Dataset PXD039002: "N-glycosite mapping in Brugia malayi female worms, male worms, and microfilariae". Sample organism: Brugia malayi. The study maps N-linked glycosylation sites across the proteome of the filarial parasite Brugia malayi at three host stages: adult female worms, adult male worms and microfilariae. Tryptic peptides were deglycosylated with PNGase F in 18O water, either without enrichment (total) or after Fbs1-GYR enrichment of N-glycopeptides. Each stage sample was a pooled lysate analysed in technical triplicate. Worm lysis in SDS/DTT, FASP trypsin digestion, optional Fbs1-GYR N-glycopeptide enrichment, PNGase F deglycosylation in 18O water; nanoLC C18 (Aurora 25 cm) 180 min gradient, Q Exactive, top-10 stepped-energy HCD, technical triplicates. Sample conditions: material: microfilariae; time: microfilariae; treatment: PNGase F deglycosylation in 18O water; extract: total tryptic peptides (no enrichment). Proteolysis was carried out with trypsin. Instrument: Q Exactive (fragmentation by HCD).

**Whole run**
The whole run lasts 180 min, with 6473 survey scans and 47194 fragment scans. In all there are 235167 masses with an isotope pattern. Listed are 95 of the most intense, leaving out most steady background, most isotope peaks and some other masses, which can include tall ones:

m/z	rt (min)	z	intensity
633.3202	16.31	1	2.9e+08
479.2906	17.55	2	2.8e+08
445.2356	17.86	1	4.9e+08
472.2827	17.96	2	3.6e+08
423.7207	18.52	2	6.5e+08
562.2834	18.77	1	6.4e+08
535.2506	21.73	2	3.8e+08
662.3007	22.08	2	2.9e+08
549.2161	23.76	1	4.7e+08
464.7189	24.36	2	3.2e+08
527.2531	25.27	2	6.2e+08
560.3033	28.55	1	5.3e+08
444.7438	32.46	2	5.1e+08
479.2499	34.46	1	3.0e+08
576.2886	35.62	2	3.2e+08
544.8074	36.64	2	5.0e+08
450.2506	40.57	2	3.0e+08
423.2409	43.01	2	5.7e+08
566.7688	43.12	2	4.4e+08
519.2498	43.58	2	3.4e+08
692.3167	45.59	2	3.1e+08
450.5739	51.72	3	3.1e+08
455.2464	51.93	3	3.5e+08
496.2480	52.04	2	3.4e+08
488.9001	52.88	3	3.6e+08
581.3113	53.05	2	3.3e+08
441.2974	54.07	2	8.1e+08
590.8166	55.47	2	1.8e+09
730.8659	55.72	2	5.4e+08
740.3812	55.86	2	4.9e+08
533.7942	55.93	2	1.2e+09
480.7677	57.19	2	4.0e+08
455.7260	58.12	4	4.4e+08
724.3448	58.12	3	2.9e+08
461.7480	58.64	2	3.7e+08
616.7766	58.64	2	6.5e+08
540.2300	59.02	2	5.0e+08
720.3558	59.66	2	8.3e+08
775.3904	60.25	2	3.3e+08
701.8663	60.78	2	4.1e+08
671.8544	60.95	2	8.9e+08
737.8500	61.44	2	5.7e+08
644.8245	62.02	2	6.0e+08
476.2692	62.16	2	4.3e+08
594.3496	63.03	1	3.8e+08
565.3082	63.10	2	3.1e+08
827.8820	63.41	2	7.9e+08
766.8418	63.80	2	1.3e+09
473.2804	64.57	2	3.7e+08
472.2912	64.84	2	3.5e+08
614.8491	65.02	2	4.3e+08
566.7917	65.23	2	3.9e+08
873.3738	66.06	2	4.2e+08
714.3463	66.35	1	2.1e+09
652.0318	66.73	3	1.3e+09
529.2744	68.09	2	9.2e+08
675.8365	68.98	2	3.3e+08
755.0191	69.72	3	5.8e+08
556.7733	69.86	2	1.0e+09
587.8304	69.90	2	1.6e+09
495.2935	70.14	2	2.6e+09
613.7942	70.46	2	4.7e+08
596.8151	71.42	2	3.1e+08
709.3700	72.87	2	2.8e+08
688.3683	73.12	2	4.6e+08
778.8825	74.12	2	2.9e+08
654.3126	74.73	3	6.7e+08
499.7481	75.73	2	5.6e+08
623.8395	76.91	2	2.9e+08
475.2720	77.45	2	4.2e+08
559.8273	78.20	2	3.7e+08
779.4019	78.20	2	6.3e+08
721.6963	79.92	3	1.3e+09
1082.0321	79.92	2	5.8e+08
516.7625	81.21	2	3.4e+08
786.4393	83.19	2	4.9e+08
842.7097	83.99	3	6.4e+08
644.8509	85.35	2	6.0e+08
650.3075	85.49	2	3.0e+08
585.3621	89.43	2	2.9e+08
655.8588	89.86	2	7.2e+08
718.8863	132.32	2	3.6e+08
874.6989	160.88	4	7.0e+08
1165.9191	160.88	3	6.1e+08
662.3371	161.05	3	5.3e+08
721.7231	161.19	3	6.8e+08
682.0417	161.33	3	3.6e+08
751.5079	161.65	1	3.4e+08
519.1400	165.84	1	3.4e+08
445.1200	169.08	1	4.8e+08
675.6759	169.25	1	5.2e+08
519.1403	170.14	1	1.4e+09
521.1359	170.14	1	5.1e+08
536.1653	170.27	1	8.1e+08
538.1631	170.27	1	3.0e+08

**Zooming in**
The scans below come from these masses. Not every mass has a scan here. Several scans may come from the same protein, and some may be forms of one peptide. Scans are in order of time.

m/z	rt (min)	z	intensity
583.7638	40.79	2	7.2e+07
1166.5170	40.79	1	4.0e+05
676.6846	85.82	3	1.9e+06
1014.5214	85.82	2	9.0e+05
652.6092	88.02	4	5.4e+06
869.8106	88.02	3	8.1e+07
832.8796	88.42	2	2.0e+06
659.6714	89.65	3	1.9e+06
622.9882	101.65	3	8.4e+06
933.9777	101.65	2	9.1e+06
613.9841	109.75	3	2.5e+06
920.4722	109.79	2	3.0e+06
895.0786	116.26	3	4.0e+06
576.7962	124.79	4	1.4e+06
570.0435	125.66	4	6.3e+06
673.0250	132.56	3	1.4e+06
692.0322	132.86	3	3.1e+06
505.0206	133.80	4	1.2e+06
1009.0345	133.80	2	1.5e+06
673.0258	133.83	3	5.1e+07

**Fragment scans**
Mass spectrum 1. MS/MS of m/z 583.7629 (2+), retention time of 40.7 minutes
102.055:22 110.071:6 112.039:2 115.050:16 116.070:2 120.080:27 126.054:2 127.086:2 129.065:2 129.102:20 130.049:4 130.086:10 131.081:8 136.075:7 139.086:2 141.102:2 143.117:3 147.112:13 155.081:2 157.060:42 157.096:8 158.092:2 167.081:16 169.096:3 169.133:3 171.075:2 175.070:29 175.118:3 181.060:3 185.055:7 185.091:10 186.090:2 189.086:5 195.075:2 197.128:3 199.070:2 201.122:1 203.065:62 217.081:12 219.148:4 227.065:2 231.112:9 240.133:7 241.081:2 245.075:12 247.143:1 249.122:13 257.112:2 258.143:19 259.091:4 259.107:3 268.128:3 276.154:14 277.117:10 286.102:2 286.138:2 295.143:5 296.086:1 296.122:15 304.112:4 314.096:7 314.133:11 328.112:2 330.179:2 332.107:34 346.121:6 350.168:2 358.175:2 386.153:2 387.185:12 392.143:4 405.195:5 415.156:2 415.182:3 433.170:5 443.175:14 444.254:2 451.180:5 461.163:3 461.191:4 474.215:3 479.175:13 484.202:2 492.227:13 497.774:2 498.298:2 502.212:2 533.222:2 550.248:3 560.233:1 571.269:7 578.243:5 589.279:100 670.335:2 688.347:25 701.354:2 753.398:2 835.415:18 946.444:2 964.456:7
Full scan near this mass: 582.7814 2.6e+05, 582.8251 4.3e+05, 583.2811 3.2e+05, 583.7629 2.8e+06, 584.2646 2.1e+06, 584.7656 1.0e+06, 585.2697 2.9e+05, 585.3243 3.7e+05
ID: SDEFVPSEEK (99%)
Assignments: {"102.055": "imm(E)", "120.080": "imm(F)", "129.102": "y1-18", "130.086": "y1-17", "147.112": "y1", "157.096": "internal PS-28", "167.081": "internal PS-18", "169.133": "internal VP-28", "175.070": "a2", "185.055": "b2-18", "185.091": "internal PS", "189.086": "internal SE-28", "197.128": "internal VP", "199.070": "internal SE-18", "203.065": "b2", "217.081": "internal SE", "219.148": "internal FV-28", "227.065": "internal DE-18", "241.081": "internal EE-18", "245.075": "internal DE", "247.143": "internal FV", "249.122": "internal EF-28", "258.143": "y2-18", "259.091": "internal EE", "259.107": "internal EF-18", "276.154": "y2", "277.117": "internal EF", "286.138": "y5-18^2", "295.143": "y5^2", "296.122": "internal PSE-18", "304.112": "a3", "314.096": "b3-18", "314.133": "internal PSE", "328.112": "internal SEE-18", "332.107": "b3", "346.121": "internal SEE", "387.185": "y3-18", "392.143": "internal DEF", "405.195": "y3", "443.175": "internal PSEE", "451.180": "a4", "461.163": "b4-18", "474.215": "y4-18", "479.175": "b4", "492.227": "y4", "550.248": "a5", "560.233": "b5-18", "571.269": "y5-18", "578.243": "b5", "589.279": "y5", "670.335": "y6-18", "688.347": "y6", "835.415": "y7", "946.444": "y8-18", "964.456": "y8"}

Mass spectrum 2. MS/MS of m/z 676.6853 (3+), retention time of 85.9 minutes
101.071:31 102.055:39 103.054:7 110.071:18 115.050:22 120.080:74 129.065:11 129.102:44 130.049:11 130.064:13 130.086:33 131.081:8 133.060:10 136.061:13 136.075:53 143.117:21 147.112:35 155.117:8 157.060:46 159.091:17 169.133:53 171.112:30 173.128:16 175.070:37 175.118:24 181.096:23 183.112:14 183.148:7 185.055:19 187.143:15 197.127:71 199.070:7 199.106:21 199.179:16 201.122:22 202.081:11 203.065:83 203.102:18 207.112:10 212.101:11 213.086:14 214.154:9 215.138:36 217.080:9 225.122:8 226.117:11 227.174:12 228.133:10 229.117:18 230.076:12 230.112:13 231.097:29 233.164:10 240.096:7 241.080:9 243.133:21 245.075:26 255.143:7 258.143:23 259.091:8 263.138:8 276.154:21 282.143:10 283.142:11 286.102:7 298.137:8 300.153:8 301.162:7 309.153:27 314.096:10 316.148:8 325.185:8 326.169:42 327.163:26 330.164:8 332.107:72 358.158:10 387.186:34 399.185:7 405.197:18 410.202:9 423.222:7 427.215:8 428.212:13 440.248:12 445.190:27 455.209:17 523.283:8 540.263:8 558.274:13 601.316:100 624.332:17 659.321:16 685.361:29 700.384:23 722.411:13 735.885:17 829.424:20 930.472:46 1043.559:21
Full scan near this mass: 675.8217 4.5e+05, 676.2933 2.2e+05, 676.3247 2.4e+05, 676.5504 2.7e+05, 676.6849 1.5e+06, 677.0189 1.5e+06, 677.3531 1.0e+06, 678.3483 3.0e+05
ID: SDELLTPTQITEVPVEEK (99%)
Assignments: {"101.071": "imm(Q)", "102.055": "imm(E)", "129.102": "y1-18", "130.086": "y1-17", "147.112": "y1", "175.070": "a2", "185.055": "b2-18", "203.065": "b2", "203.102": "y3^2", "258.143": "y2-18", "276.154": "y2", "282.143": "internal TPT-18", "300.153": "internal TPT", "301.162": "y5^2", "309.153": "internal PTQ-18", "314.096": "b3-18", "326.169": "internal EVP", "327.163": "internal PTQ", "330.164": "internal TEV", "332.107": "b3", "358.158": "internal DEL", "387.186": "y3-18", "405.197": "y3", "427.215": "internal TEVP", "428.212": "internal TPTQ", "440.248": "internal PTQI", "445.190": "b4", "455.209": "internal PVEE", "540.263": "b5-18", "558.274": "b5", "601.316": "y5", "659.321": "b6", "685.361": "y12^2", "700.384": "y6", "735.885": "y13^2", "829.424": "y7", "930.472": "y8", "1043.559": "y9"}

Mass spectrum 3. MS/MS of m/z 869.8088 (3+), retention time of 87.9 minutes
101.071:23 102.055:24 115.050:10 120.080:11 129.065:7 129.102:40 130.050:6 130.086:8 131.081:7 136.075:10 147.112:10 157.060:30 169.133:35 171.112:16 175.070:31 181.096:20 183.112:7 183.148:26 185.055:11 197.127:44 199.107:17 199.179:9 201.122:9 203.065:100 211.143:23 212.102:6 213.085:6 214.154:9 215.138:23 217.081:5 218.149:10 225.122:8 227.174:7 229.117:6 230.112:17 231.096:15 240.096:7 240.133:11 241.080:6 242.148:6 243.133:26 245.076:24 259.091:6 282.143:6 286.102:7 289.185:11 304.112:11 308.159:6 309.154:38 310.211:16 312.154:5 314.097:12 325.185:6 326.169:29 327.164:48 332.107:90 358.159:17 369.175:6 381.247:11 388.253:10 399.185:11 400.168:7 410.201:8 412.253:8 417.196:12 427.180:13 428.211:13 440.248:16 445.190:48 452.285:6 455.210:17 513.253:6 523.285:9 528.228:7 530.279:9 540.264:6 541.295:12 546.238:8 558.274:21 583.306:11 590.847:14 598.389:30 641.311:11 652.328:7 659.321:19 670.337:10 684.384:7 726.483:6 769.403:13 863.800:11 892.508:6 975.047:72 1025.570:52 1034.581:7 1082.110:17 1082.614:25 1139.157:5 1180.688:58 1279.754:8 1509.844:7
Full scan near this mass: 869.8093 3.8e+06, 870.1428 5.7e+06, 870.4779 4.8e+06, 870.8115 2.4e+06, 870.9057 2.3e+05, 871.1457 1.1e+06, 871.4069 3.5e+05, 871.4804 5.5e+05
Against scan 2, this peptide measures about 579.37 Da heavier. Recurring here: that scan's b2, b3, b4, b5, b6 and y1. Shifted by that mass, divided by the ion's charge: that scan's y5 to 1180.688 (y11 here), y5^2 to 590.847 (y11^2 here), y6 to 1279.754 (y12 here), y8 to 1509.844 (y14 here), y12^2 to 975.047 (y18^2 here).
ID: SDELLTPTQITEVPVEEKPIVAAK (99%)
Assignments: {"101.071": "imm(Q)", "102.055": "imm(E)", "129.102": "y1-18", "130.086": "y1-17", "147.112": "y1", "169.133": "internal VP-28", "171.112": "internal VA", "175.070": "a2", "181.096": "internal TP-18", "183.148": "internal PI-28", "185.055": "b2-18", "197.127": "internal VP", "199.107": "internal TP", "199.179": "internal LL-28", "201.122": "y2-17", "203.065": "b2", "211.143": "internal PI", "212.102": "internal TQ-18", "213.085": "internal TE-18", "214.154": "internal QI-28", "215.138": "internal LT", "217.081": "internal DE-28", "218.149": "y2", "225.122": "internal EL-18", "227.174": "internal LL", "229.117": "internal EV", "230.112": "internal TQ", "231.096": "internal TE", "241.080": "internal EE-18", "242.148": "internal QI", "243.133": "internal EL", "245.076": "internal DE", "259.091": "internal EE", "289.185": "y3", "304.112": "a3", "308.159": "internal EVP-18", "309.154": "internal PTQ-18", "310.211": "internal PIV", "314.097": "b3-18", "326.169": "internal EVP", "327.164": "internal PTQ", "332.107": "b3", "358.159": "internal DEL", "381.247": "internal PIVA", "388.253": "y4", "417.196": "a4", "427.180": "b4-18", "428.211": "internal TPTQ", "440.248": "internal PTQI", "445.190": "b4", "452.285": "internal PIVAA", "455.210": "internal PVEE", "530.279": "a5", "540.264": "b5-18", "541.295": "internal PTQIT", "558.274": "b5", "583.306": "internal PVEEK", "590.847": "y11^2", "598.389": "y6", "641.311": "b6-18", "659.321": "b6", "670.337": "internal PTQITE", "726.483": "y7", "863.800": "parent-18^3", "975.047": "y18^2", "1025.570": "y19^2", "1082.110": "y20^2", "1082.614": "y20^2 iso1", "1180.688": "y11", "1279.754": "y12", "1509.844": "y14"}

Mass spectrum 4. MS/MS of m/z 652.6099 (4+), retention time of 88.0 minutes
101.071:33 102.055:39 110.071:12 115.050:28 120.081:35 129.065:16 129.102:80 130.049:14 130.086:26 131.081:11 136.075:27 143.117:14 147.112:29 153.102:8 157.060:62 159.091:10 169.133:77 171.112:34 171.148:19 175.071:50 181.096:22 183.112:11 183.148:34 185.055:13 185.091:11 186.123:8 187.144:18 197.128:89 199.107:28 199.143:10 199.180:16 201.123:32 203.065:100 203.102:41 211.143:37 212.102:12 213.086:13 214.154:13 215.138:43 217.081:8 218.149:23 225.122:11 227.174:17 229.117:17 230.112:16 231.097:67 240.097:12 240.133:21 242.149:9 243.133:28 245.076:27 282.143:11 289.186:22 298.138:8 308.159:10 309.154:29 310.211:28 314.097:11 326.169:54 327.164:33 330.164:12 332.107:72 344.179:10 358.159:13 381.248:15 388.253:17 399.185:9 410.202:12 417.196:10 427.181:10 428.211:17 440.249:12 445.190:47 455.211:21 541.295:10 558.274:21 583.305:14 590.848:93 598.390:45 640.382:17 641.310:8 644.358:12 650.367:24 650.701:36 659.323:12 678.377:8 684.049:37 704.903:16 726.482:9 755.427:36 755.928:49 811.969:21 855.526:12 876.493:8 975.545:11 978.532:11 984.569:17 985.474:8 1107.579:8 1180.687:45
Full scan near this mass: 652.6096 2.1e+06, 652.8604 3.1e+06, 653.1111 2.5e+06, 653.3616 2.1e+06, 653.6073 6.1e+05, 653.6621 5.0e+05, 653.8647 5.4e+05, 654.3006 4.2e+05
The same neutral mass as scan 3, in a different charge state and at about the same time. Shared peaks include scan 3's y1, y2, y3, y4, y6, y7, y11 and y11^2.
ID: SDELLTPTQITEVPVEEKPIVAAK (99%)
Assignments: {"101.071": "imm(Q)", "102.055": "imm(E)", "129.102": "y1-18", "130.086": "y1-17", "147.112": "y1", "175.071": "a2", "185.055": "b2-18", "201.123": "y2-17", "203.065": "b2", "218.149": "y2", "242.149": "internal VAA", "289.186": "y3", "308.159": "internal EVP-18", "309.154": "internal PTQ-18", "310.211": "internal PIV", "314.097": "b3-18", "326.169": "internal EVP", "327.164": "internal PTQ", "330.164": "internal TEV", "332.107": "b3", "344.179": "internal ITE", "358.159": "internal DEL", "381.248": "internal PIVA", "388.253": "y4", "417.196": "a4", "427.181": "b4-18", "428.211": "internal TPTQ", "440.249": "internal PTQI", "445.190": "b4", "455.211": "internal PVEE", "541.295": "internal PTQIT", "558.274": "b5", "583.305": "internal PVEEK", "590.848": "y11^2", "598.390": "y6", "640.382": "y12^2", "641.310": "b6-18", "650.367": "y18^3", "650.701": "y18^3 iso1", "659.323": "b6", "684.049": "y19^3", "704.903": "y13^2", "726.482": "y7", "755.427": "y14^2", "755.928": "y14^2 iso1", "811.969": "y15^2", "855.526": "y8", "984.569": "y9", "985.474": "b9", "1180.687": "y11"}

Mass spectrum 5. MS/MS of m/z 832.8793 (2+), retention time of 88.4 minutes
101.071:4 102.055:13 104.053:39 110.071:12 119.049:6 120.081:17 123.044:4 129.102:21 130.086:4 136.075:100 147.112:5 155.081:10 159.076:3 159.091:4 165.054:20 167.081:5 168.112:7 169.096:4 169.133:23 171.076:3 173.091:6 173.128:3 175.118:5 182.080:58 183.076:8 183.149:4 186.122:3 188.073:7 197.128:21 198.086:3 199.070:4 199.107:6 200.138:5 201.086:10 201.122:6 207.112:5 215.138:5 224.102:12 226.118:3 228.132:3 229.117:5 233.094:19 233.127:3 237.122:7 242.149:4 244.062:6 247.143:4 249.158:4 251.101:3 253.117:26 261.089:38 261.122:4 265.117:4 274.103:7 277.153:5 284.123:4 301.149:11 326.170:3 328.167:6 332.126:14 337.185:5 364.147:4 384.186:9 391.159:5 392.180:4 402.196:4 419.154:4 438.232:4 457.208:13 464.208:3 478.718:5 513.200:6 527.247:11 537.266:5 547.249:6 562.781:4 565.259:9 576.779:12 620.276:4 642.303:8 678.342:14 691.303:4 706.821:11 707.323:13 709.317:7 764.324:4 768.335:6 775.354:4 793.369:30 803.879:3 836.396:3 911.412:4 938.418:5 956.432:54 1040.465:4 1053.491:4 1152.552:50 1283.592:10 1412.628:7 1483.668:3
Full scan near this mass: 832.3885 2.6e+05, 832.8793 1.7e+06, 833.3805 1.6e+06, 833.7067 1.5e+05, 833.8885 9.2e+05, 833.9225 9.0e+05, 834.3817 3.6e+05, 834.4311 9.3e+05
ID: KGDTYLDYPVMEAY (99%)
Assignments: {"102.055": "imm(E)", "104.053": "imm(M)", "136.075": "imm(Y)", "168.112": "b2-18", "169.096": "b2-17", "169.133": "internal PV-28", "173.091": "internal EA-28", "182.080": "y1", "183.076": "internal EA-18", "186.122": "b2", "197.128": "internal PV", "201.086": "internal EA", "201.122": "internal LD-28", "229.117": "internal LD", "233.094": "internal ME-28", "233.127": "internal YP-28", "237.122": "internal TY-28", "249.158": "internal YL-28", "253.117": "y2", "261.089": "internal ME", "261.122": "internal YP", "265.117": "internal TY", "274.103": "internal GDT", "277.153": "internal YL", "284.123": "b3-17", "301.149": "b3", "328.167": "internal PVM", "332.126": "internal MEA", "364.147": "y3-18", "384.186": "b4-18", "392.180": "internal YLD", "402.196": "b4", "457.208": "internal PVME", "478.718": "b8^2", "513.200": "y4", "527.247": "b9^2", "537.266": "a5", "547.249": "b5-18", "565.259": "b5", "576.779": "b10^2", "642.303": "b11^2", "678.342": "b6", "691.303": "y6-18", "706.821": "b12^2", "707.323": "b12^2 iso1", "709.317": "y6", "775.354": "b7-18", "793.369": "b7", "938.418": "b8-18", "956.432": "b8", "1053.491": "b9", "1152.552": "b10", "1283.592": "b11", "1412.628": "b12", "1483.668": "b13"}

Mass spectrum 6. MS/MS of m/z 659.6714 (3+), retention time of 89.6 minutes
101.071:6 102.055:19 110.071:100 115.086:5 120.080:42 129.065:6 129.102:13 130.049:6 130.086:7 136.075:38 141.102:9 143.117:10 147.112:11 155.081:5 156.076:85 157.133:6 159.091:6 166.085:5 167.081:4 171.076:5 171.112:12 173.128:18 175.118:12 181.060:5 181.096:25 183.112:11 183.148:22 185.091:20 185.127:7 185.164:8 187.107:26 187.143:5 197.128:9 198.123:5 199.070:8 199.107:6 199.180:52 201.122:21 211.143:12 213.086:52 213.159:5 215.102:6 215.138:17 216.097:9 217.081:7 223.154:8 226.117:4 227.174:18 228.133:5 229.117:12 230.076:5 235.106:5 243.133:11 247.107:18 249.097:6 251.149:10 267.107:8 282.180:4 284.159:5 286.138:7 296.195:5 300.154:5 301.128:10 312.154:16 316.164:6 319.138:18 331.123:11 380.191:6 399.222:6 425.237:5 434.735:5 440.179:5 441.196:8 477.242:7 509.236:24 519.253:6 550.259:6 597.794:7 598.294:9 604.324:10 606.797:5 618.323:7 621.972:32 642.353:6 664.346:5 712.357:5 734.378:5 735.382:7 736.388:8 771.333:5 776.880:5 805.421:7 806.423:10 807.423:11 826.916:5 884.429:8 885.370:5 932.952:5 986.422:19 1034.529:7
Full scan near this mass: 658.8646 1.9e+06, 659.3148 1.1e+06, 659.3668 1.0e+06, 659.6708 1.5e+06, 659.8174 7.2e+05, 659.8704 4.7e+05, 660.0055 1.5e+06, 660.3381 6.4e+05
ID: IPDVESEPIEHLVTVYH (99%)
Assignments: {"102.055": "imm(E)", "110.071": "imm(H)", "136.075": "imm(Y)", "156.076": "y1", "183.148": "a2", "211.143": "b2", "301.128": "y2-18", "312.154": "internal PDV", "319.138": "y2", "380.191": "internal IEH", "425.237": "b4", "434.735": "y7^2", "441.196": "internal PDVE", "477.242": "internal PIEH", "519.253": "y4", "604.324": "y10^2", "618.323": "y5", "621.972": "y16^3", "712.357": "y12^2", "776.880": "y13^2"}

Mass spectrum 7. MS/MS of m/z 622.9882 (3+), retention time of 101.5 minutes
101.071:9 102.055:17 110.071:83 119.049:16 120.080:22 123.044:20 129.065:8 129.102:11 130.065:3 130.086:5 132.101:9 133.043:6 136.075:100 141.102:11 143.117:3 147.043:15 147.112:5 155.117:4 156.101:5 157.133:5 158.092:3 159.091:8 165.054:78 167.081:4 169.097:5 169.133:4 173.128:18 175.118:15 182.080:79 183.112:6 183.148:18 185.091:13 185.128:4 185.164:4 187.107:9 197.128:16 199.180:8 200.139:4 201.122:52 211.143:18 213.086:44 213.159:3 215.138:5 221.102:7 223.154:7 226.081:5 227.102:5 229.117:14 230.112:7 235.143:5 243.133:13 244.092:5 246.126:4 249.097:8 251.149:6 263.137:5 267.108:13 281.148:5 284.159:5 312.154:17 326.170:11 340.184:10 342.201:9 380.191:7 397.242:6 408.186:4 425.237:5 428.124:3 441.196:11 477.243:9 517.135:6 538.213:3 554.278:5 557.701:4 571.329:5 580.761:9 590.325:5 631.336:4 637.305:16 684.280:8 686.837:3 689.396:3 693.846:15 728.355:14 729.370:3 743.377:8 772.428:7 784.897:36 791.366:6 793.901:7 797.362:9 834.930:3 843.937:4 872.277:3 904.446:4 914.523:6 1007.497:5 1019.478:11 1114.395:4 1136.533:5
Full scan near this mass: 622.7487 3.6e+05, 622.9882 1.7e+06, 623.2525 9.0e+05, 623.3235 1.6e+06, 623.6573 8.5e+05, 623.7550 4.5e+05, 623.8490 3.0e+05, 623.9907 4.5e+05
ID: IPDVENEPIEHLVTVY (99%)
Assignments: {"102.055": "imm(E)", "110.071": "imm(H)", "136.075": "imm(Y)", "182.080": "y1", "183.148": "a2", "211.143": "b2", "263.137": "y2-18", "281.148": "y2", "312.154": "internal PDV", "326.170": "b3", "340.184": "internal EPI", "380.191": "internal IEH", "397.242": "a4", "425.237": "b4", "441.196": "internal PDVE", "477.243": "internal PIEH", "554.278": "b5", "590.325": "internal PIEHL", "637.305": "b11^2", "684.280": "internal PDVENE", "689.396": "internal PIEHLV", "693.846": "b12^2", "743.377": "b13^2", "784.897": "b14-18^2", "793.901": "b14^2", "797.362": "b7", "834.930": "b15-17^2", "1007.497": "b9", "1136.533": "b10"}

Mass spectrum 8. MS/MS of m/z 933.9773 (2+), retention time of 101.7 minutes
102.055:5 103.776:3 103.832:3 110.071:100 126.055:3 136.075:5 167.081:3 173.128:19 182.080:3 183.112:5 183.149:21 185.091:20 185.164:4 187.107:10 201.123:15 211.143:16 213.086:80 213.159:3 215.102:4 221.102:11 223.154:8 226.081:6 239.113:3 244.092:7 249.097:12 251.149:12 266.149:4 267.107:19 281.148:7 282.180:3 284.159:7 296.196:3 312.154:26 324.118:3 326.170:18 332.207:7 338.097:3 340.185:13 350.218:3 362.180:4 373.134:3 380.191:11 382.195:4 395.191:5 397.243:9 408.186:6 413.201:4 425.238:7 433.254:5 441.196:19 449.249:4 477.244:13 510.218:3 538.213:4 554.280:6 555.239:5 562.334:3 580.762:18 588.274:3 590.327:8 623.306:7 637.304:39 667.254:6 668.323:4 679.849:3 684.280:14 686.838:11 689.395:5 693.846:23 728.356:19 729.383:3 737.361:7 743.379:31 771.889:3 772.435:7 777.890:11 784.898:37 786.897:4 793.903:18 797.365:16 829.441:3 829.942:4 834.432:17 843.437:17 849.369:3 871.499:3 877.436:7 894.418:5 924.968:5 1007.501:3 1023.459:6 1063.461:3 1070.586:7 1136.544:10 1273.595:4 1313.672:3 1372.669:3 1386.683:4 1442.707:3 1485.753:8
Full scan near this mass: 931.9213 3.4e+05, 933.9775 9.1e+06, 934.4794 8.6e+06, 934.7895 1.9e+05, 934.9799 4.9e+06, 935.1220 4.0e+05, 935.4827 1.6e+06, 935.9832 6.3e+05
Same neutral mass as scan 7, at another charge and at about the same time. The peaks in common include scan 7's b9, b10, b11^2, b12^2, b13^2, b14^2, y1 and y2.
ID: IPDVENEPIEHLVTVY (99%)
Assignments: {"102.055": "imm(E)", "110.071": "imm(H)", "136.075": "imm(Y)", "173.128": "internal VT-28", "182.080": "y1", "183.112": "internal VT-18", "183.149": "a2", "185.091": "internal PD-28", "185.164": "internal LV-28", "187.107": "internal DV-28", "201.123": "internal VT", "211.143": "b2", "213.086": "internal PD", "213.159": "internal LV", "215.102": "internal DV", "223.154": "internal HL-28", "226.081": "internal EN-18", "239.113": "internal EH-28", "244.092": "internal EN", "249.097": "internal EH-18", "251.149": "internal HL", "267.107": "internal EH", "281.148": "y2", "312.154": "internal PDV", "326.170": "b3", "340.185": "internal EPI", "350.218": "internal HLV", "362.180": "internal IEH-18", "373.134": "internal ENE", "380.191": "internal IEH", "382.195": "y3", "397.243": "a4", "425.238": "b4", "441.196": "internal PDVE", "477.244": "internal PIEH", "554.280": "b5", "555.239": "internal PDVEN", "590.327": "internal PIEHL", "637.304": "b11^2", "668.323": "b6", "684.280": "internal PDVENE", "689.395": "internal PIEHLV", "693.846": "b12^2", "743.379": "b13^2", "784.898": "b14-18^2", "793.903": "b14^2", "797.365": "b7", "834.432": "b15-18^2", "843.437": "b15^2", "877.436": "y15^2", "894.418": "b8", "924.968": "parent-18^2", "1007.501": "b9", "1070.586": "y9", "1136.544": "b10", "1273.595": "b11", "1313.672": "y11", "1386.683": "b12", "1442.707": "y12", "1485.753": "b13"}

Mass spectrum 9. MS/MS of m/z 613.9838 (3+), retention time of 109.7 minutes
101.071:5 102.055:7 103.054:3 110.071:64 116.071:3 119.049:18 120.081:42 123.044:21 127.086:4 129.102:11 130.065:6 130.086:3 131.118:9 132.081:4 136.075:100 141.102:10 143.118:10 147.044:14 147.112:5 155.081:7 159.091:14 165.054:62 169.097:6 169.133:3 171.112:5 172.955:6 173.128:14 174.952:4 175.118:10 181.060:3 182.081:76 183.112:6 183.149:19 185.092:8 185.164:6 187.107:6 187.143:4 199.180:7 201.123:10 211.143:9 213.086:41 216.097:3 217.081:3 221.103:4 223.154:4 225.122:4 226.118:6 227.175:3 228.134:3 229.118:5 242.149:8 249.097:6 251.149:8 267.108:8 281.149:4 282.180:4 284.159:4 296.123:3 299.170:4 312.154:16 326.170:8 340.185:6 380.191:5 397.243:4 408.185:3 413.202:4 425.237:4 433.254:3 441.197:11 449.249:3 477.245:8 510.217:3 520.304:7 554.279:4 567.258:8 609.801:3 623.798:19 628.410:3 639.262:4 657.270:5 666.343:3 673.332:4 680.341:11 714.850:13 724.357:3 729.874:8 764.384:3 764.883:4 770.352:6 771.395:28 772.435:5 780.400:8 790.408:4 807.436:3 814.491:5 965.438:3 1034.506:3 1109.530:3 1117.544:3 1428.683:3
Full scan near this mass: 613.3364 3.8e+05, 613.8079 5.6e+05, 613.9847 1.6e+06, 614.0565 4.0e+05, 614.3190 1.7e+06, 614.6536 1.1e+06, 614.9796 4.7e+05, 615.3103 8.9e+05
Compared with scan 6, the neutral mass is about 137.06 Da lighter. Recurring here: that scan's b2 and b4. Moved by the same mass: that scan's y2 to 182.081 (y1 here).
ID: IPDVESEPIEHLVTVY (99%)
Assignments: {"102.055": "imm(E)", "110.071": "imm(H)", "136.075": "imm(Y)", "182.081": "y1", "183.149": "a2", "211.143": "b2", "281.149": "y2", "312.154": "internal PDV", "326.170": "b3", "340.185": "internal EPI", "380.191": "internal IEH", "397.243": "a4", "425.237": "b4", "441.197": "internal PDVE", "477.245": "internal PIEH", "554.279": "b5", "623.798": "b11^2", "657.270": "internal PDVESE", "680.341": "b12^2", "729.874": "b13^2", "770.352": "b7", "771.395": "b14-18^2", "780.400": "b14^2", "1109.530": "b10"}

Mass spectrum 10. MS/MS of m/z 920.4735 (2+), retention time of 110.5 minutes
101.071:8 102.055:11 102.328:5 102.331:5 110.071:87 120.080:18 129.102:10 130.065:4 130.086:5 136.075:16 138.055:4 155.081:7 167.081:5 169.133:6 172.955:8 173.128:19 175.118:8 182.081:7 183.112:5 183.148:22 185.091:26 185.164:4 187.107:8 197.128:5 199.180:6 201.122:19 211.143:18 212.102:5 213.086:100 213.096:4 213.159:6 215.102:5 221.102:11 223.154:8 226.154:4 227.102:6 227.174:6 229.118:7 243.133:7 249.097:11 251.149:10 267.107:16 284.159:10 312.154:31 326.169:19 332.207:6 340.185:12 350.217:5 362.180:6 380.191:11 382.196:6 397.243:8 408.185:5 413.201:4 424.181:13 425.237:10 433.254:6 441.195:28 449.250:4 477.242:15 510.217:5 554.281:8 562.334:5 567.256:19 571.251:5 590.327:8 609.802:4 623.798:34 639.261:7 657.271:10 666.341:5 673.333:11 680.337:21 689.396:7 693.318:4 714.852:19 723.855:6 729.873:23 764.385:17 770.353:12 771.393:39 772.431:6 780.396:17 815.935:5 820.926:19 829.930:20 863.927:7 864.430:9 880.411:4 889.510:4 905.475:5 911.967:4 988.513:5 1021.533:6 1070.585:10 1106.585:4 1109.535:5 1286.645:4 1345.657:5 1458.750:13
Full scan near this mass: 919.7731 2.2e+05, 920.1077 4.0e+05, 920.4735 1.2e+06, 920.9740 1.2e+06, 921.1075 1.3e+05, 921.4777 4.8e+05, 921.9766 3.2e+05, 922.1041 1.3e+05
The same neutral mass as scan 9, in a different charge state. Recurring here: that scan's b5, b7, b10, b11^2, b12^2, b13^2, b14^2 and y1.
ID: IPDVESEPIEHLVTVY (99%)
Assignments: {"102.055": "imm(E)", "110.071": "imm(H)", "136.075": "imm(Y)", "182.081": "y1", "183.148": "a2", "211.143": "b2", "312.154": "internal PDV", "326.169": "b3", "340.185": "internal EPI", "350.217": "internal HLV", "362.180": "internal IEH-18", "380.191": "internal IEH", "382.196": "y3", "397.243": "a4", "425.237": "b4", "441.195": "internal PDVE", "477.242": "internal PIEH", "554.281": "b5", "590.327": "internal PIEHL", "623.798": "b11^2", "657.271": "internal PDVESE", "680.337": "b12^2", "689.396": "internal PIEHLV", "729.873": "b13^2", "770.353": "b7", "771.393": "b14-18^2", "780.396": "b14^2", "820.926": "b15-18^2", "829.930": "b15^2", "863.927": "y15^2", "864.430": "y15^2 iso1", "1070.585": "y9", "1109.535": "b10", "1286.645": "y11", "1458.750": "b13"}

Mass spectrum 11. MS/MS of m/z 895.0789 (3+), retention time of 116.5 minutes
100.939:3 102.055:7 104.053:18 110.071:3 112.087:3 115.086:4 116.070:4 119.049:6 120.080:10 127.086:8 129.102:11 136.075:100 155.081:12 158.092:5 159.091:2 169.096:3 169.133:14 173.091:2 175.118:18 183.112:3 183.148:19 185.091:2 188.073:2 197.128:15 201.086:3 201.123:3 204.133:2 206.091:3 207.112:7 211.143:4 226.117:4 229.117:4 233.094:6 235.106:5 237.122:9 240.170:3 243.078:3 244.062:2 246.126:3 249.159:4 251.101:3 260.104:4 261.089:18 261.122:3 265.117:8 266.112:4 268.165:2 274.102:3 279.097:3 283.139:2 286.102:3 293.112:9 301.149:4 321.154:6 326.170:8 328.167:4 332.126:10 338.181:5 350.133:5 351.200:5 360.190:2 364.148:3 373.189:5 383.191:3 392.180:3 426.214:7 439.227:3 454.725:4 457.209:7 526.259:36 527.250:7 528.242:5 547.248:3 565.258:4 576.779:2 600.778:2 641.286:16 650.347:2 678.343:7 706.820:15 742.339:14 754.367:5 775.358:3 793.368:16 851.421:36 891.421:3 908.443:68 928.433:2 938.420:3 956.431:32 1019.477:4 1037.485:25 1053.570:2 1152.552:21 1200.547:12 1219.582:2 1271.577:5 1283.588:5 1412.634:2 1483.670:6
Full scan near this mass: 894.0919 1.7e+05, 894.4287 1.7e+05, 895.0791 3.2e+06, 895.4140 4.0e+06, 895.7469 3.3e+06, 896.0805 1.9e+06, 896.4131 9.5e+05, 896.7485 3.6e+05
Against scan 5, the neutral mass is about 1018.47 Da heavier. The peaks in common include scan 5's b8, b9^2, b10, b10^2, b11, b12, b12^2 and b13. Moved by the same mass: scan 5's y1 to 1200.547 (y10 here), y2 to 1271.577 (y11 here).
ID: KGDTYLDYPVMEAYEGPIDSTYR (99%)
Assignments: {"102.055": "imm(E)", "104.053": "imm(M)", "112.087": "imm(R-17)", "127.086": "internal GP-28", "136.075": "imm(Y)", "155.081": "internal GP", "158.092": "y1-17", "169.096": "b2-17", "169.133": "internal PV-28", "173.091": "internal EA-28", "175.118": "y1", "183.148": "internal PI-28", "197.128": "internal PV", "201.086": "internal EA", "201.123": "internal LD-28", "207.112": "internal AY-28", "211.143": "internal PI", "229.117": "internal LD", "233.094": "internal ME-28", "235.106": "internal AY", "237.122": "internal TY-28", "243.078": "internal ME-18", "251.101": "internal DY-28", "261.089": "internal ME", "261.122": "internal YP", "265.117": "internal TY", "268.165": "internal GPI", "274.102": "internal GDT", "279.097": "internal DY", "293.112": "internal YE", "301.149": "b3", "326.170": "internal PID", "328.167": "internal PVM", "332.126": "internal MEA", "338.181": "y2", "350.133": "internal YEG", "360.190": "internal YPV", "364.148": "internal EAY", "383.191": "internal GPID", "392.180": "internal YLD", "426.214": "y7^2", "439.227": "y3", "454.725": "y8^2", "457.209": "internal PVME", "526.259": "y4", "527.250": "b9^2", "547.248": "b5-18", "565.258": "b5", "576.779": "b10^2", "600.778": "y10^2", "641.286": "y5", "650.347": "a6", "678.343": "b6", "706.820": "b12^2", "742.339": "b13^2", "754.367": "y6", "775.358": "b7-18", "793.368": "b7", "851.421": "y7", "891.421": "y8-17", "908.443": "y8", "928.433": "a8", "938.420": "b8-18", "956.431": "b8", "1019.477": "y9-18", "1037.485": "y9", "1152.552": "b10", "1200.547": "y10", "1271.577": "y11", "1283.588": "b11", "1412.634": "b12", "1483.670": "b13"}

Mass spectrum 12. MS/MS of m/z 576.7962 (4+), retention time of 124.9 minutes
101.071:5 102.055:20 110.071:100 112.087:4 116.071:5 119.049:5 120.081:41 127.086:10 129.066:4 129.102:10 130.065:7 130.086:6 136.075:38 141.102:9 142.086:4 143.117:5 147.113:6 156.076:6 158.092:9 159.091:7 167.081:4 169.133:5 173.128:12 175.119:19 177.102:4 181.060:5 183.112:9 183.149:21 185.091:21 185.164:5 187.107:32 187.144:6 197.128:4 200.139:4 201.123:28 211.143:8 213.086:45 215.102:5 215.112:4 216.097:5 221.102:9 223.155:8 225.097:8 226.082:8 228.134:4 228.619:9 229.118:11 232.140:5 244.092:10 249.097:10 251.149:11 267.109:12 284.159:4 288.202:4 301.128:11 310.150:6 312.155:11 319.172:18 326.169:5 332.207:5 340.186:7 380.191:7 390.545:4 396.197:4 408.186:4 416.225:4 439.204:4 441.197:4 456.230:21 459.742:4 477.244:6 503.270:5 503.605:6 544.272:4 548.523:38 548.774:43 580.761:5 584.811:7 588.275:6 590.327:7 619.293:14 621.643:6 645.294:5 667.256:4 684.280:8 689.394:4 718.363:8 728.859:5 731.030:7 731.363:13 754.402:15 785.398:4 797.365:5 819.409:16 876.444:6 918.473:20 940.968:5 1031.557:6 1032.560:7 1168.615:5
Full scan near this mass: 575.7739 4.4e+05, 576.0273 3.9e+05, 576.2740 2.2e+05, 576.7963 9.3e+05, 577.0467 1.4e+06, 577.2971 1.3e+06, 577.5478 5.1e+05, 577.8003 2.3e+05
Compared with scan 7, the neutral mass is about 437.21 Da heavier. Recurring here: scan 7's b2, b3 and b7. Moved by the same mass: scan 7's y1 to 619.293 (y5 here), y2 to 718.363 (y6 here).
ID: IPDVENEPIEHLVTVYHSGR (99%)
Assignments: {"102.055": "imm(E)", "110.071": "imm(H)", "112.087": "imm(R-17)", "136.075": "imm(Y)", "158.092": "y1-17", "175.119": "y1", "183.149": "a2", "211.143": "b2", "215.112": "y2-17", "228.619": "y4^2", "232.140": "y2", "310.150": "y5^2", "312.155": "internal PDV", "319.172": "y3", "326.169": "b3", "340.186": "internal EPI", "380.191": "internal IEH", "439.204": "y4-17", "441.197": "internal PDVE", "456.230": "y4", "459.742": "y8^2", "477.244": "internal PIEH", "503.270": "y13^3", "503.605": "y13^3 iso1", "548.523": "y19^4", "548.774": "y19^4 iso1", "584.811": "y10^2", "590.327": "internal PIEHL", "619.293": "y5", "684.280": "internal PDVENE", "689.394": "internal PIEHLV", "718.363": "y6", "731.030": "y19^3", "731.363": "y19^3 iso1", "754.402": "y13^2", "785.398": "b14-17^2", "797.365": "b7", "819.409": "y7", "918.473": "y8", "1031.557": "y9", "1032.560": "y9 iso1", "1168.615": "y10"}

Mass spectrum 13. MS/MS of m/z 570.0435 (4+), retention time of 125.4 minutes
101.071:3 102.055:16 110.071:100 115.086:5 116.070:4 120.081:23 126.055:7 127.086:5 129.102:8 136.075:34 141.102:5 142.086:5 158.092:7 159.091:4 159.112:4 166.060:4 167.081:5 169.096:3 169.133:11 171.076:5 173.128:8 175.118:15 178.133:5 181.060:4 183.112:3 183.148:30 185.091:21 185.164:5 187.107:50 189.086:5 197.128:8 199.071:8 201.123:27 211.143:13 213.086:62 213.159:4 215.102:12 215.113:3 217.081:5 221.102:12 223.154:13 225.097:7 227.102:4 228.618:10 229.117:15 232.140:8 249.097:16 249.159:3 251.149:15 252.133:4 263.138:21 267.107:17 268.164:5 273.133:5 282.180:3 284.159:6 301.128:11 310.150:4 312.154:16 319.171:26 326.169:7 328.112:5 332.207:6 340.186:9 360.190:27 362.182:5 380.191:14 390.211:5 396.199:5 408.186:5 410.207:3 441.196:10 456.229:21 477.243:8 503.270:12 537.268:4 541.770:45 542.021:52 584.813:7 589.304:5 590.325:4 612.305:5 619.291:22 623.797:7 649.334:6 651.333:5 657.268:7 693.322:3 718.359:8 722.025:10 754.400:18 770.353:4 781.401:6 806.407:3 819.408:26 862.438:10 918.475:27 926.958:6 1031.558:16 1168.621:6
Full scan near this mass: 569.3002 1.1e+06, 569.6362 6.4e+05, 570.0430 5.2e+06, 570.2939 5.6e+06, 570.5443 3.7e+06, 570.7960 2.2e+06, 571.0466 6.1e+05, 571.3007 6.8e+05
Relative to scan 6, the neutral mass is about 300.15 Da heavier. Shared peaks include scan 6's b2. Moved by the same mass, divided by the ion's charge: that scan's y1 to 456.229 (y4 here), y2 to 619.291 (y5 here), y4 to 819.408 (y7 here), y5 to 918.475 (y8 here), y7^2 to 584.813 (y10^2 here).
ID: IPDVESEPIEHLVTVYHSGR (99%)
Assignments: {"102.055": "imm(E)", "110.071": "imm(H)", "136.075": "imm(Y)", "158.092": "y1-17", "175.118": "y1", "183.148": "a2", "211.143": "b2", "215.113": "y2-17", "228.618": "y4^2", "232.140": "y2", "310.150": "y5^2", "312.154": "internal PDV", "319.171": "y3", "326.169": "b3", "340.186": "internal EPI", "362.182": "internal IEH-18", "380.191": "internal IEH", "390.211": "y10^3", "410.207": "y7^2", "441.196": "internal PDVE", "456.229": "y4", "477.243": "internal PIEH", "503.270": "y13^3", "541.770": "y19^4", "542.021": "y19^4 iso1", "584.813": "y10^2", "590.325": "internal PIEHL", "619.291": "y5", "623.797": "b11^2", "649.334": "y11^2", "651.333": "y17^3", "657.268": "internal PDVESE", "718.359": "y6", "722.025": "y19^3", "754.400": "y13^2", "770.353": "b7", "819.408": "y7", "862.438": "y15^2", "918.475": "y8", "926.958": "y16^2", "1031.558": "y9", "1168.621": "y10"}

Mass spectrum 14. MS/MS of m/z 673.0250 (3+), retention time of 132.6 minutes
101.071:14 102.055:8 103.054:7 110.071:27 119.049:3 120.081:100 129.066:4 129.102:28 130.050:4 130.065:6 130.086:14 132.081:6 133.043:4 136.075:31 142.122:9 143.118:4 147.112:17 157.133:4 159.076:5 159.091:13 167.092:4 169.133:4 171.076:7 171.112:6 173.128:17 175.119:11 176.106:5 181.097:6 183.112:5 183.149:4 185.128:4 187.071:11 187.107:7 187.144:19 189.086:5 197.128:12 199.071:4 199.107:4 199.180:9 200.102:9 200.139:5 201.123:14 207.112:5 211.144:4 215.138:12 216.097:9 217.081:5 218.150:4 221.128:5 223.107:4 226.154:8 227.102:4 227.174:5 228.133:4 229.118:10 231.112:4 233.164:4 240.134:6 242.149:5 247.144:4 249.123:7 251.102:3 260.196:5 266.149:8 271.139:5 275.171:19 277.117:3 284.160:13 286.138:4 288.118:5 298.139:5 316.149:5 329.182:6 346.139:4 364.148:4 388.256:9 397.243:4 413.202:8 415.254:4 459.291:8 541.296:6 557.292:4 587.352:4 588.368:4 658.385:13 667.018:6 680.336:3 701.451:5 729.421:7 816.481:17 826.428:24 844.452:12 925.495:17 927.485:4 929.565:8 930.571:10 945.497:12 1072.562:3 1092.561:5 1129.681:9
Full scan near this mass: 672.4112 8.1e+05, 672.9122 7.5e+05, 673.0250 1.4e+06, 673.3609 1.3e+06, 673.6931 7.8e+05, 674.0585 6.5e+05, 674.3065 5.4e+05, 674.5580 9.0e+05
ID: KPTVDVGEVFTDAAQALGAK (99%)
Assignments: {"101.071": "imm(Q)", "102.055": "imm(E)", "120.081": "imm(F)", "129.102": "y1-18", "130.086": "y1-17", "147.112": "y1", "200.139": "y2-18", "201.123": "y2-17", "218.150": "y2", "226.154": "b2", "242.149": "internal ALG", "271.139": "internal AAQ", "275.171": "y3", "286.138": "internal VGE", "288.118": "internal TDA", "298.139": "internal TVD-18", "316.149": "internal TVD", "346.139": "internal FTD-18", "364.148": "internal FTD", "388.256": "y4", "413.202": "internal PTVD", "459.291": "y5", "541.296": "b5", "587.352": "y6", "658.385": "y7", "667.018": "parent-18^3", "680.336": "b13^2", "729.421": "y8", "826.428": "b8", "844.452": "y9", "925.495": "b9", "927.485": "y10-18", "945.497": "y10", "1072.562": "b10", "1092.561": "y11"}

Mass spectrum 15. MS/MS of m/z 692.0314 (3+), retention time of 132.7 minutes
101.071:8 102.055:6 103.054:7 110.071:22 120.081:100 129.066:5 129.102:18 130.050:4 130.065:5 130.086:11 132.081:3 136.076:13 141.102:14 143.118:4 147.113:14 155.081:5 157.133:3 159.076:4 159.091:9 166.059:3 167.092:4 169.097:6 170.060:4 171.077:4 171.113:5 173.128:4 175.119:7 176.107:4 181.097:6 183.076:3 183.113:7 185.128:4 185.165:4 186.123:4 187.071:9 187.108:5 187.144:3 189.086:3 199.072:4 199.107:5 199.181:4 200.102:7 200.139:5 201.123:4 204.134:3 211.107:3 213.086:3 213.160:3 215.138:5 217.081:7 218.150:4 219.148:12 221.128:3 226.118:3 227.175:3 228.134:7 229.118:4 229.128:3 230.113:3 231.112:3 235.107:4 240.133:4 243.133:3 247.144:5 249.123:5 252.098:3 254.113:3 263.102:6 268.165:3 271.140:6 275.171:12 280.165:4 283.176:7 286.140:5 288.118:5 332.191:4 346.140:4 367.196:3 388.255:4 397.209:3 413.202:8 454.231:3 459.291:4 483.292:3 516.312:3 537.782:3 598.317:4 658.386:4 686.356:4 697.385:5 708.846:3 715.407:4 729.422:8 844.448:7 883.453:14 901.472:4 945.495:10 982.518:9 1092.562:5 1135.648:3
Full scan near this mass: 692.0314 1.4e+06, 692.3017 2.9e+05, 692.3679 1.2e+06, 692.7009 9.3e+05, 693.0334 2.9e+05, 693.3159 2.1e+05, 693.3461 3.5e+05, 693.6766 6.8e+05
ID: K[Carbamidomethyl]PTVDVGEVFTDAAQALGAK (45%) / [Carbamidomethyl]-KPTVDVGEVFTDAAQALGAK (45%)
Assignments for the first candidate: {"101.071": "imm(Q)", "102.055": "imm(E)", "120.081": "imm(F)", "129.102": "y1-18", "130.086": "y1-17", "147.113": "y1", "200.139": "y2-18", "201.123": "y2-17", "218.150": "y2", "271.140": "internal AAQ", "275.171": "y3", "283.176": "b2", "286.140": "internal VGE", "288.118": "internal TDA", "367.196": "b3-17", "388.255": "y4", "413.202": "internal PTVD", "459.291": "y5", "483.292": "b4", "537.782": "y11-18^2", "598.317": "b5", "658.386": "y7", "686.356": "parent-17^3", "697.385": "b6", "708.846": "b13^2", "729.422": "y8", "844.448": "y9", "883.453": "b8", "945.495": "y10", "982.518": "b9", "1092.562": "y11"}

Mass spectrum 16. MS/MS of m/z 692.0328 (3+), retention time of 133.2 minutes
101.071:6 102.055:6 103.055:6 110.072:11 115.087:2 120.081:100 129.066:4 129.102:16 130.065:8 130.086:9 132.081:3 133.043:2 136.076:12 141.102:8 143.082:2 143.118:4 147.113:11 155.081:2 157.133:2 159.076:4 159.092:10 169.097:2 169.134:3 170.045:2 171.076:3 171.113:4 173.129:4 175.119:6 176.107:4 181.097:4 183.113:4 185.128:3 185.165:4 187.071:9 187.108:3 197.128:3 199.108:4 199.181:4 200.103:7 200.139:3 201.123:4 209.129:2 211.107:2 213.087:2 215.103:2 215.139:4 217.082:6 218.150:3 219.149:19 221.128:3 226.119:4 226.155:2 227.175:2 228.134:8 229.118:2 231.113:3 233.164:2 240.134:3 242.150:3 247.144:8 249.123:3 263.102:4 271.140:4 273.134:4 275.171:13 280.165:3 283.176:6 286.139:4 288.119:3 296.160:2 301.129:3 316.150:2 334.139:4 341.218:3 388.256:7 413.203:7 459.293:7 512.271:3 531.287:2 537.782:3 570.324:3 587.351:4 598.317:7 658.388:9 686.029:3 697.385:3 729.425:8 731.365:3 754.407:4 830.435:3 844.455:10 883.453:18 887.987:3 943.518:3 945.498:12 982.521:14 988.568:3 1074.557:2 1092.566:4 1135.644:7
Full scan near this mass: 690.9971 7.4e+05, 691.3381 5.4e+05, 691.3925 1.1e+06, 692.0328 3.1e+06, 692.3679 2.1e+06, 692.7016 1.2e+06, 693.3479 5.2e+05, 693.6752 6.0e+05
ID: K[Carbamidomethyl]PTVDVGEVFTDAAQALGAK (25%) / [Carbamidomethyl]-KPTVDVGEVFTDAAQALGAK (20%) / KPTVD[Carbamidomethyl]VGEVFTDAAQALGAK (15%)
Assignments for the first candidate: {"101.071": "imm(Q)", "102.055": "imm(E)", "115.087": "internal AA-28", "120.081": "imm(F)", "129.066": "internal GA", "129.102": "y1-18", "130.086": "y1-17", "143.082": "internal AA", "143.118": "internal LG-28", "147.113": "y1", "157.133": "internal AL-28", "159.076": "internal GE-28", "171.113": "internal LG", "181.097": "internal PT-18", "185.128": "internal AL", "187.071": "internal GE", "187.108": "internal VD-28", "199.108": "internal PT", "200.103": "internal AQ", "200.139": "y2-18", "201.123": "y2-17", "211.107": "internal EV-18", "215.103": "internal VD", "217.082": "internal TD", "218.150": "y2", "219.149": "internal VF-28", "221.128": "internal FT-28", "229.118": "internal EV", "231.113": "internal FT-18", "242.150": "b4^2", "247.144": "internal VF", "249.123": "internal FT", "271.140": "internal AAQ", "275.171": "y3", "283.176": "b2", "286.139": "internal VGE", "288.119": "internal TDA", "316.150": "internal TVD", "388.256": "y4", "413.203": "internal PTVD", "459.293": "y5", "512.271": "internal PTVDV", "537.782": "y11-18^2", "570.324": "y6-17", "587.351": "y6", "598.317": "b5", "658.388": "y7", "686.029": "parent-18^3", "697.385": "b6", "729.425": "y8", "754.407": "b7", "844.455": "y9", "883.453": "b8", "945.498": "y10", "982.521": "b9", "1074.557": "y11-18", "1092.566": "y11"}

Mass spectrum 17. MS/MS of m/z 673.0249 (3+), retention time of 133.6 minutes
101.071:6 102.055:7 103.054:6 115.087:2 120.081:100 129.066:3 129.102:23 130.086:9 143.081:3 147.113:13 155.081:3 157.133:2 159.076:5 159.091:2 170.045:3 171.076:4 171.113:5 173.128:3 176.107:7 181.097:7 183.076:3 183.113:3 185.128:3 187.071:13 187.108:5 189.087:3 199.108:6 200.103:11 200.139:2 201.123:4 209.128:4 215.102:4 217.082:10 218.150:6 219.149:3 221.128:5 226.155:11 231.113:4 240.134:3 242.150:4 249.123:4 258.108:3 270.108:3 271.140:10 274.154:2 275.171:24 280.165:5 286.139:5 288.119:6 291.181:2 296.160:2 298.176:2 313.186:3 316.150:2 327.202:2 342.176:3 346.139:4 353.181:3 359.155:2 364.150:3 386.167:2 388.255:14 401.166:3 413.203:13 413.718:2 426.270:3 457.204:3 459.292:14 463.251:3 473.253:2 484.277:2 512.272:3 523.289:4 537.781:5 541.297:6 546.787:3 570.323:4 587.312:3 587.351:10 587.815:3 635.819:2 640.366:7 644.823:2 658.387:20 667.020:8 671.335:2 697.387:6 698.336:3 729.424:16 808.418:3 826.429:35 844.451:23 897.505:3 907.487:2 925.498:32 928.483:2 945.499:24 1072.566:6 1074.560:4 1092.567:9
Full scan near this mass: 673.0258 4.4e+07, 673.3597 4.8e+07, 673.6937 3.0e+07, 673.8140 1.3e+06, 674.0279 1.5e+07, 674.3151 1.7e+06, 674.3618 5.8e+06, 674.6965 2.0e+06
Same precursor as scan 14. Recurring here: that scan's y4, y5, y6, y7, y8, y9, y10 and y11.
ID: KPTVDVGEVFTDAAQALGAK (99%)
Assignments: {"101.071": "imm(Q)", "102.055": "imm(E)", "115.087": "internal AA-28", "120.081": "imm(F)", "129.066": "internal GA", "129.102": "y1-18", "130.086": "y1-17", "143.081": "internal AA", "147.113": "y1", "157.133": "internal AL-28", "159.076": "internal GE-28", "171.113": "internal LG", "181.097": "internal PT-18", "185.128": "internal AL", "187.071": "internal GE", "187.108": "internal VD-28", "189.087": "internal TD-28", "199.108": "internal PT", "200.103": "internal AQ", "200.139": "y2-18", "201.123": "y2-17", "209.128": "b2-17", "215.102": "internal VD", "217.082": "internal TD", "218.150": "y2", "221.128": "internal FT-28", "226.155": "b2", "231.113": "internal FT-18", "242.150": "internal ALG", "249.123": "internal FT", "258.108": "internal DAA", "270.108": "internal TDA-18", "271.140": "internal AAQ", "275.171": "y3", "280.165": "internal PTV-18", "286.139": "internal VGE", "288.119": "internal TDA", "298.176": "internal PTV", "313.186": "internal QAL", "316.150": "internal TVD", "327.202": "b3", "342.176": "internal AAQA", "346.139": "internal FTD-18", "359.155": "internal TDAA", "364.150": "internal FTD", "386.167": "internal DAAQ", "388.255": "y4", "401.166": "internal DVGE", "413.203": "internal PTVD", "413.718": "b8^2", "426.270": "b4", "459.292": "y5", "463.251": "b9^2", "473.253": "y10^2", "512.272": "internal PTVDV", "523.289": "b5-18", "537.781": "y11-18^2", "541.297": "b5", "546.787": "y11^2", "570.323": "y6-17", "587.312": "b11^2", "587.351": "y6", "587.815": "b11^2 iso1", "635.819": "b12-18^2", "640.366": "b6", "644.823": "b12^2", "658.387": "y7", "667.020": "parent-18^3", "671.335": "b13-18^2", "697.387": "b7", "729.424": "y8", "808.418": "b8-18", "826.429": "b8", "844.451": "y9", "897.505": "a9", "907.487": "b9-18", "925.498": "b9", "945.499": "y10", "1072.566": "b10", "1074.560": "y11-18", "1092.567": "y11"}

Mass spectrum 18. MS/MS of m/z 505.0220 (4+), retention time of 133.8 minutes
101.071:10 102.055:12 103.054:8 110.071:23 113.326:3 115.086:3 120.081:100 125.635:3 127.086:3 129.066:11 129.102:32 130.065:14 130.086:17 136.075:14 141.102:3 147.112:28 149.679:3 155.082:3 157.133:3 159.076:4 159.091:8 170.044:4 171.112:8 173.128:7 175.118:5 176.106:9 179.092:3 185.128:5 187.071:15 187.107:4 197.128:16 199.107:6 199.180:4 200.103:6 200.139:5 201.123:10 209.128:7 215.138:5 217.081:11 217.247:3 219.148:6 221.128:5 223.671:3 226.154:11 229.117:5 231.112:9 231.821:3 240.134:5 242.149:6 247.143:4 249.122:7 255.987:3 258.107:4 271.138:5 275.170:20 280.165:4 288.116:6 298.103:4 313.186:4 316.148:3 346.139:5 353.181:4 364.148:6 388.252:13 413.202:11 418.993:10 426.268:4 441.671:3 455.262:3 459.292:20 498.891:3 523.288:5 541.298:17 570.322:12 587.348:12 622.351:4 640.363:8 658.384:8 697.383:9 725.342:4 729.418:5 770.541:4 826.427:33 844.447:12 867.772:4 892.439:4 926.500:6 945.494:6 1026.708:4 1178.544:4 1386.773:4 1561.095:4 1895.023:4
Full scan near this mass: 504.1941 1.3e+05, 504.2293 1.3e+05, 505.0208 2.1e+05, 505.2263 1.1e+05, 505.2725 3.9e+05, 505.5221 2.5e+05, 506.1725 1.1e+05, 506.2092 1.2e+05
The same neutral mass as scan 14, in a different charge state. The peaks in common include scan 14's y3, y4, y5, y6, y7, y8, y9 and y10.
ID: KPTVDVGEVFTDAAQALGAK (99%)
Assignments: {"101.071": "imm(Q)", "102.055": "imm(E)", "120.081": "imm(F)", "129.066": "internal GA", "129.102": "y1-18", "130.086": "y1-17", "147.112": "y1", "157.133": "internal AL-28", "159.076": "internal GE-28", "171.112": "internal LG", "185.128": "internal AL", "187.071": "internal GE", "199.107": "internal PT", "200.103": "internal AQ", "200.139": "y2-18", "201.123": "y2-17", "209.128": "b2-17", "217.081": "internal TD", "219.148": "internal VF-28", "221.128": "internal FT-28", "226.154": "b2", "229.117": "internal EV", "231.112": "internal FT-18", "242.149": "internal ALG", "247.143": "internal VF", "249.122": "internal FT", "258.107": "internal DAA", "271.138": "internal AAQ", "275.170": "y3", "288.116": "internal TDA", "313.186": "internal QAL", "316.148": "internal TVD", "346.139": "internal FTD-18", "364.148": "internal FTD", "388.252": "y4", "413.202": "internal PTVD", "426.268": "b4", "459.292": "y5", "523.288": "b5-18", "541.298": "b5", "570.322": "y6-17", "587.348": "y6", "622.351": "b6-18", "640.363": "b6", "658.384": "y7", "697.383": "b7", "729.418": "y8", "826.427": "b8", "844.447": "y9", "945.494": "y10"}

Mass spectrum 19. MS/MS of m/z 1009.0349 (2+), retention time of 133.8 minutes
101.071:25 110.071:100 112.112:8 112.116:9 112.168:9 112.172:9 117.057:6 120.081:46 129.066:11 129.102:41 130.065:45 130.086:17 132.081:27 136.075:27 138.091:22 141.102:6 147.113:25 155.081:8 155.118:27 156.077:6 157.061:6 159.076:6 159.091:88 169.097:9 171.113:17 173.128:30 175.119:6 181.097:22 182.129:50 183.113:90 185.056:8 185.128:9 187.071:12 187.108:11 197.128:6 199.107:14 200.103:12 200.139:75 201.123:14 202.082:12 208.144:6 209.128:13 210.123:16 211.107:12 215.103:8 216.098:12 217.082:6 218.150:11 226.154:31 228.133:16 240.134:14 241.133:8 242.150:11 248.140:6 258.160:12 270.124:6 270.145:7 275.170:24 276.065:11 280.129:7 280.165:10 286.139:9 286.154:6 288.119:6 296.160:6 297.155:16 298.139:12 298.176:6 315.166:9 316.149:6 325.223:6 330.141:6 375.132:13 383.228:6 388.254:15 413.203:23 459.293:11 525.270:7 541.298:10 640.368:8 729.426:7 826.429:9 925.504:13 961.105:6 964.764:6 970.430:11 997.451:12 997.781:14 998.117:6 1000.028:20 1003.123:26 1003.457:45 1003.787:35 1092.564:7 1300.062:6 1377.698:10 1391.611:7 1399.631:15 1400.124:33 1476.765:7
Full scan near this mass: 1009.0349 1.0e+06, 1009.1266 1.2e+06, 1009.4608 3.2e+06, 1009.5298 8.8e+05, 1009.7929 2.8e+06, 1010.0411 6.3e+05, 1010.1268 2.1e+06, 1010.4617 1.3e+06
The same neutral mass as scan 14, at another charge. The peaks in common include scan 14's b9, y1, y2, y3, y4, y5, y8 and y11.
ID: KPTVDVGEVFTDAAQALGAK (98%)
Assignments: {"101.071": "imm(Q)", "120.081": "imm(F)", "129.102": "y1-18", "130.086": "y1-17", "147.113": "y1", "200.139": "y2-18", "201.123": "y2-17", "208.144": "b2-18", "209.128": "b2-17", "218.150": "y2", "226.154": "b2", "275.170": "y3", "388.254": "y4", "459.293": "y5", "541.298": "b5", "640.368": "b6", "729.426": "y8", "826.429": "b8", "925.504": "b9", "1000.028": "parent-18^2", "1092.564": "y11", "1377.698": "y14", "1476.765": "y15"}

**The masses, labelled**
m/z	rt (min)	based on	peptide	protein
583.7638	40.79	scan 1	SDEFVPSEEK	Bm8240 (A0A1I9G8U9)
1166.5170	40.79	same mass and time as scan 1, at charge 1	SDEFVPSEEK	Bm8240 (A0A1I9G8U9)
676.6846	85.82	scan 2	SDELLTPTQITEVPVEEK	Bm8240 (A0A1I9G8U9)
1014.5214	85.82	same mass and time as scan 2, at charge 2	SDELLTPTQITEVPVEEK	Bm8240 (A0A1I9G8U9)
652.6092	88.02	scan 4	SDELLTPTQITEVPVEEKPIVAAK	Bm8240 (A0A1I9G8U9)
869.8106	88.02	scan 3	SDELLTPTQITEVPVEEKPIVAAK	Bm8240 (A0A1I9G8U9)
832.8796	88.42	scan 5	KGDTYLDYPVMEAY	Bm8240 (A0A1I9G8U9)
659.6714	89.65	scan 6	IPDVESEPIEHLVTVYH	Bm8240 (A0A1I9G8U9)
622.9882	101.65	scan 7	IPDVENEPIEHLVTVY	Bm8240 (A0A1I9G8U9)
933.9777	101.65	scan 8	IPDVENEPIEHLVTVY	Bm8240 (A0A1I9G8U9)
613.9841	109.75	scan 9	IPDVESEPIEHLVTVY	Bm8240 (A0A1I9G8U9)
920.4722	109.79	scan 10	IPDVESEPIEHLVTVY	Bm8240 (A0A1I9G8U9)
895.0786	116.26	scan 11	KGDTYLDYPVMEAYEGPIDSTYR	Bm8240 (A0A1I9G8U9)
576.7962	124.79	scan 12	IPDVENEPIEHLVTVYHSGR	Bm8240 (A0A1I9G8U9)
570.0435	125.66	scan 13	IPDVESEPIEHLVTVYHSGR	Bm8240 (A0A1I9G8U9)
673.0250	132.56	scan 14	KPTVDVGEVFTDAAQALGAK	Bm8240 (A0A1I9G8U9)
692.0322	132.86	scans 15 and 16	K[Carbamidomethyl]PTVDVGEVFTDAAQALGAK (site uncertain)	Bm8240 (A0A1I9G8U9)
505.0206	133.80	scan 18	KPTVDVGEVFTDAAQALGAK	Bm8240 (A0A1I9G8U9)
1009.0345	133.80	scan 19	KPTVDVGEVFTDAAQALGAK	Bm8240 (A0A1I9G8U9)
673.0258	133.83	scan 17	KPTVDVGEVFTDAAQALGAK	Bm8240 (A0A1I9G8U9)

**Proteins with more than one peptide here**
- Scans 1, 2, 3, 4, 5, 6, 7, 8, 9, 10, 11, 12, 13, 14, 15, 17, 18 and 19: 11 peptides of Bm8240 (Bm8240, A0A1I9G8U9). These scans cover residues 16-45, 104-146, 226-249 and 746-765 of its 790 residues. Scan 16 may belong here too.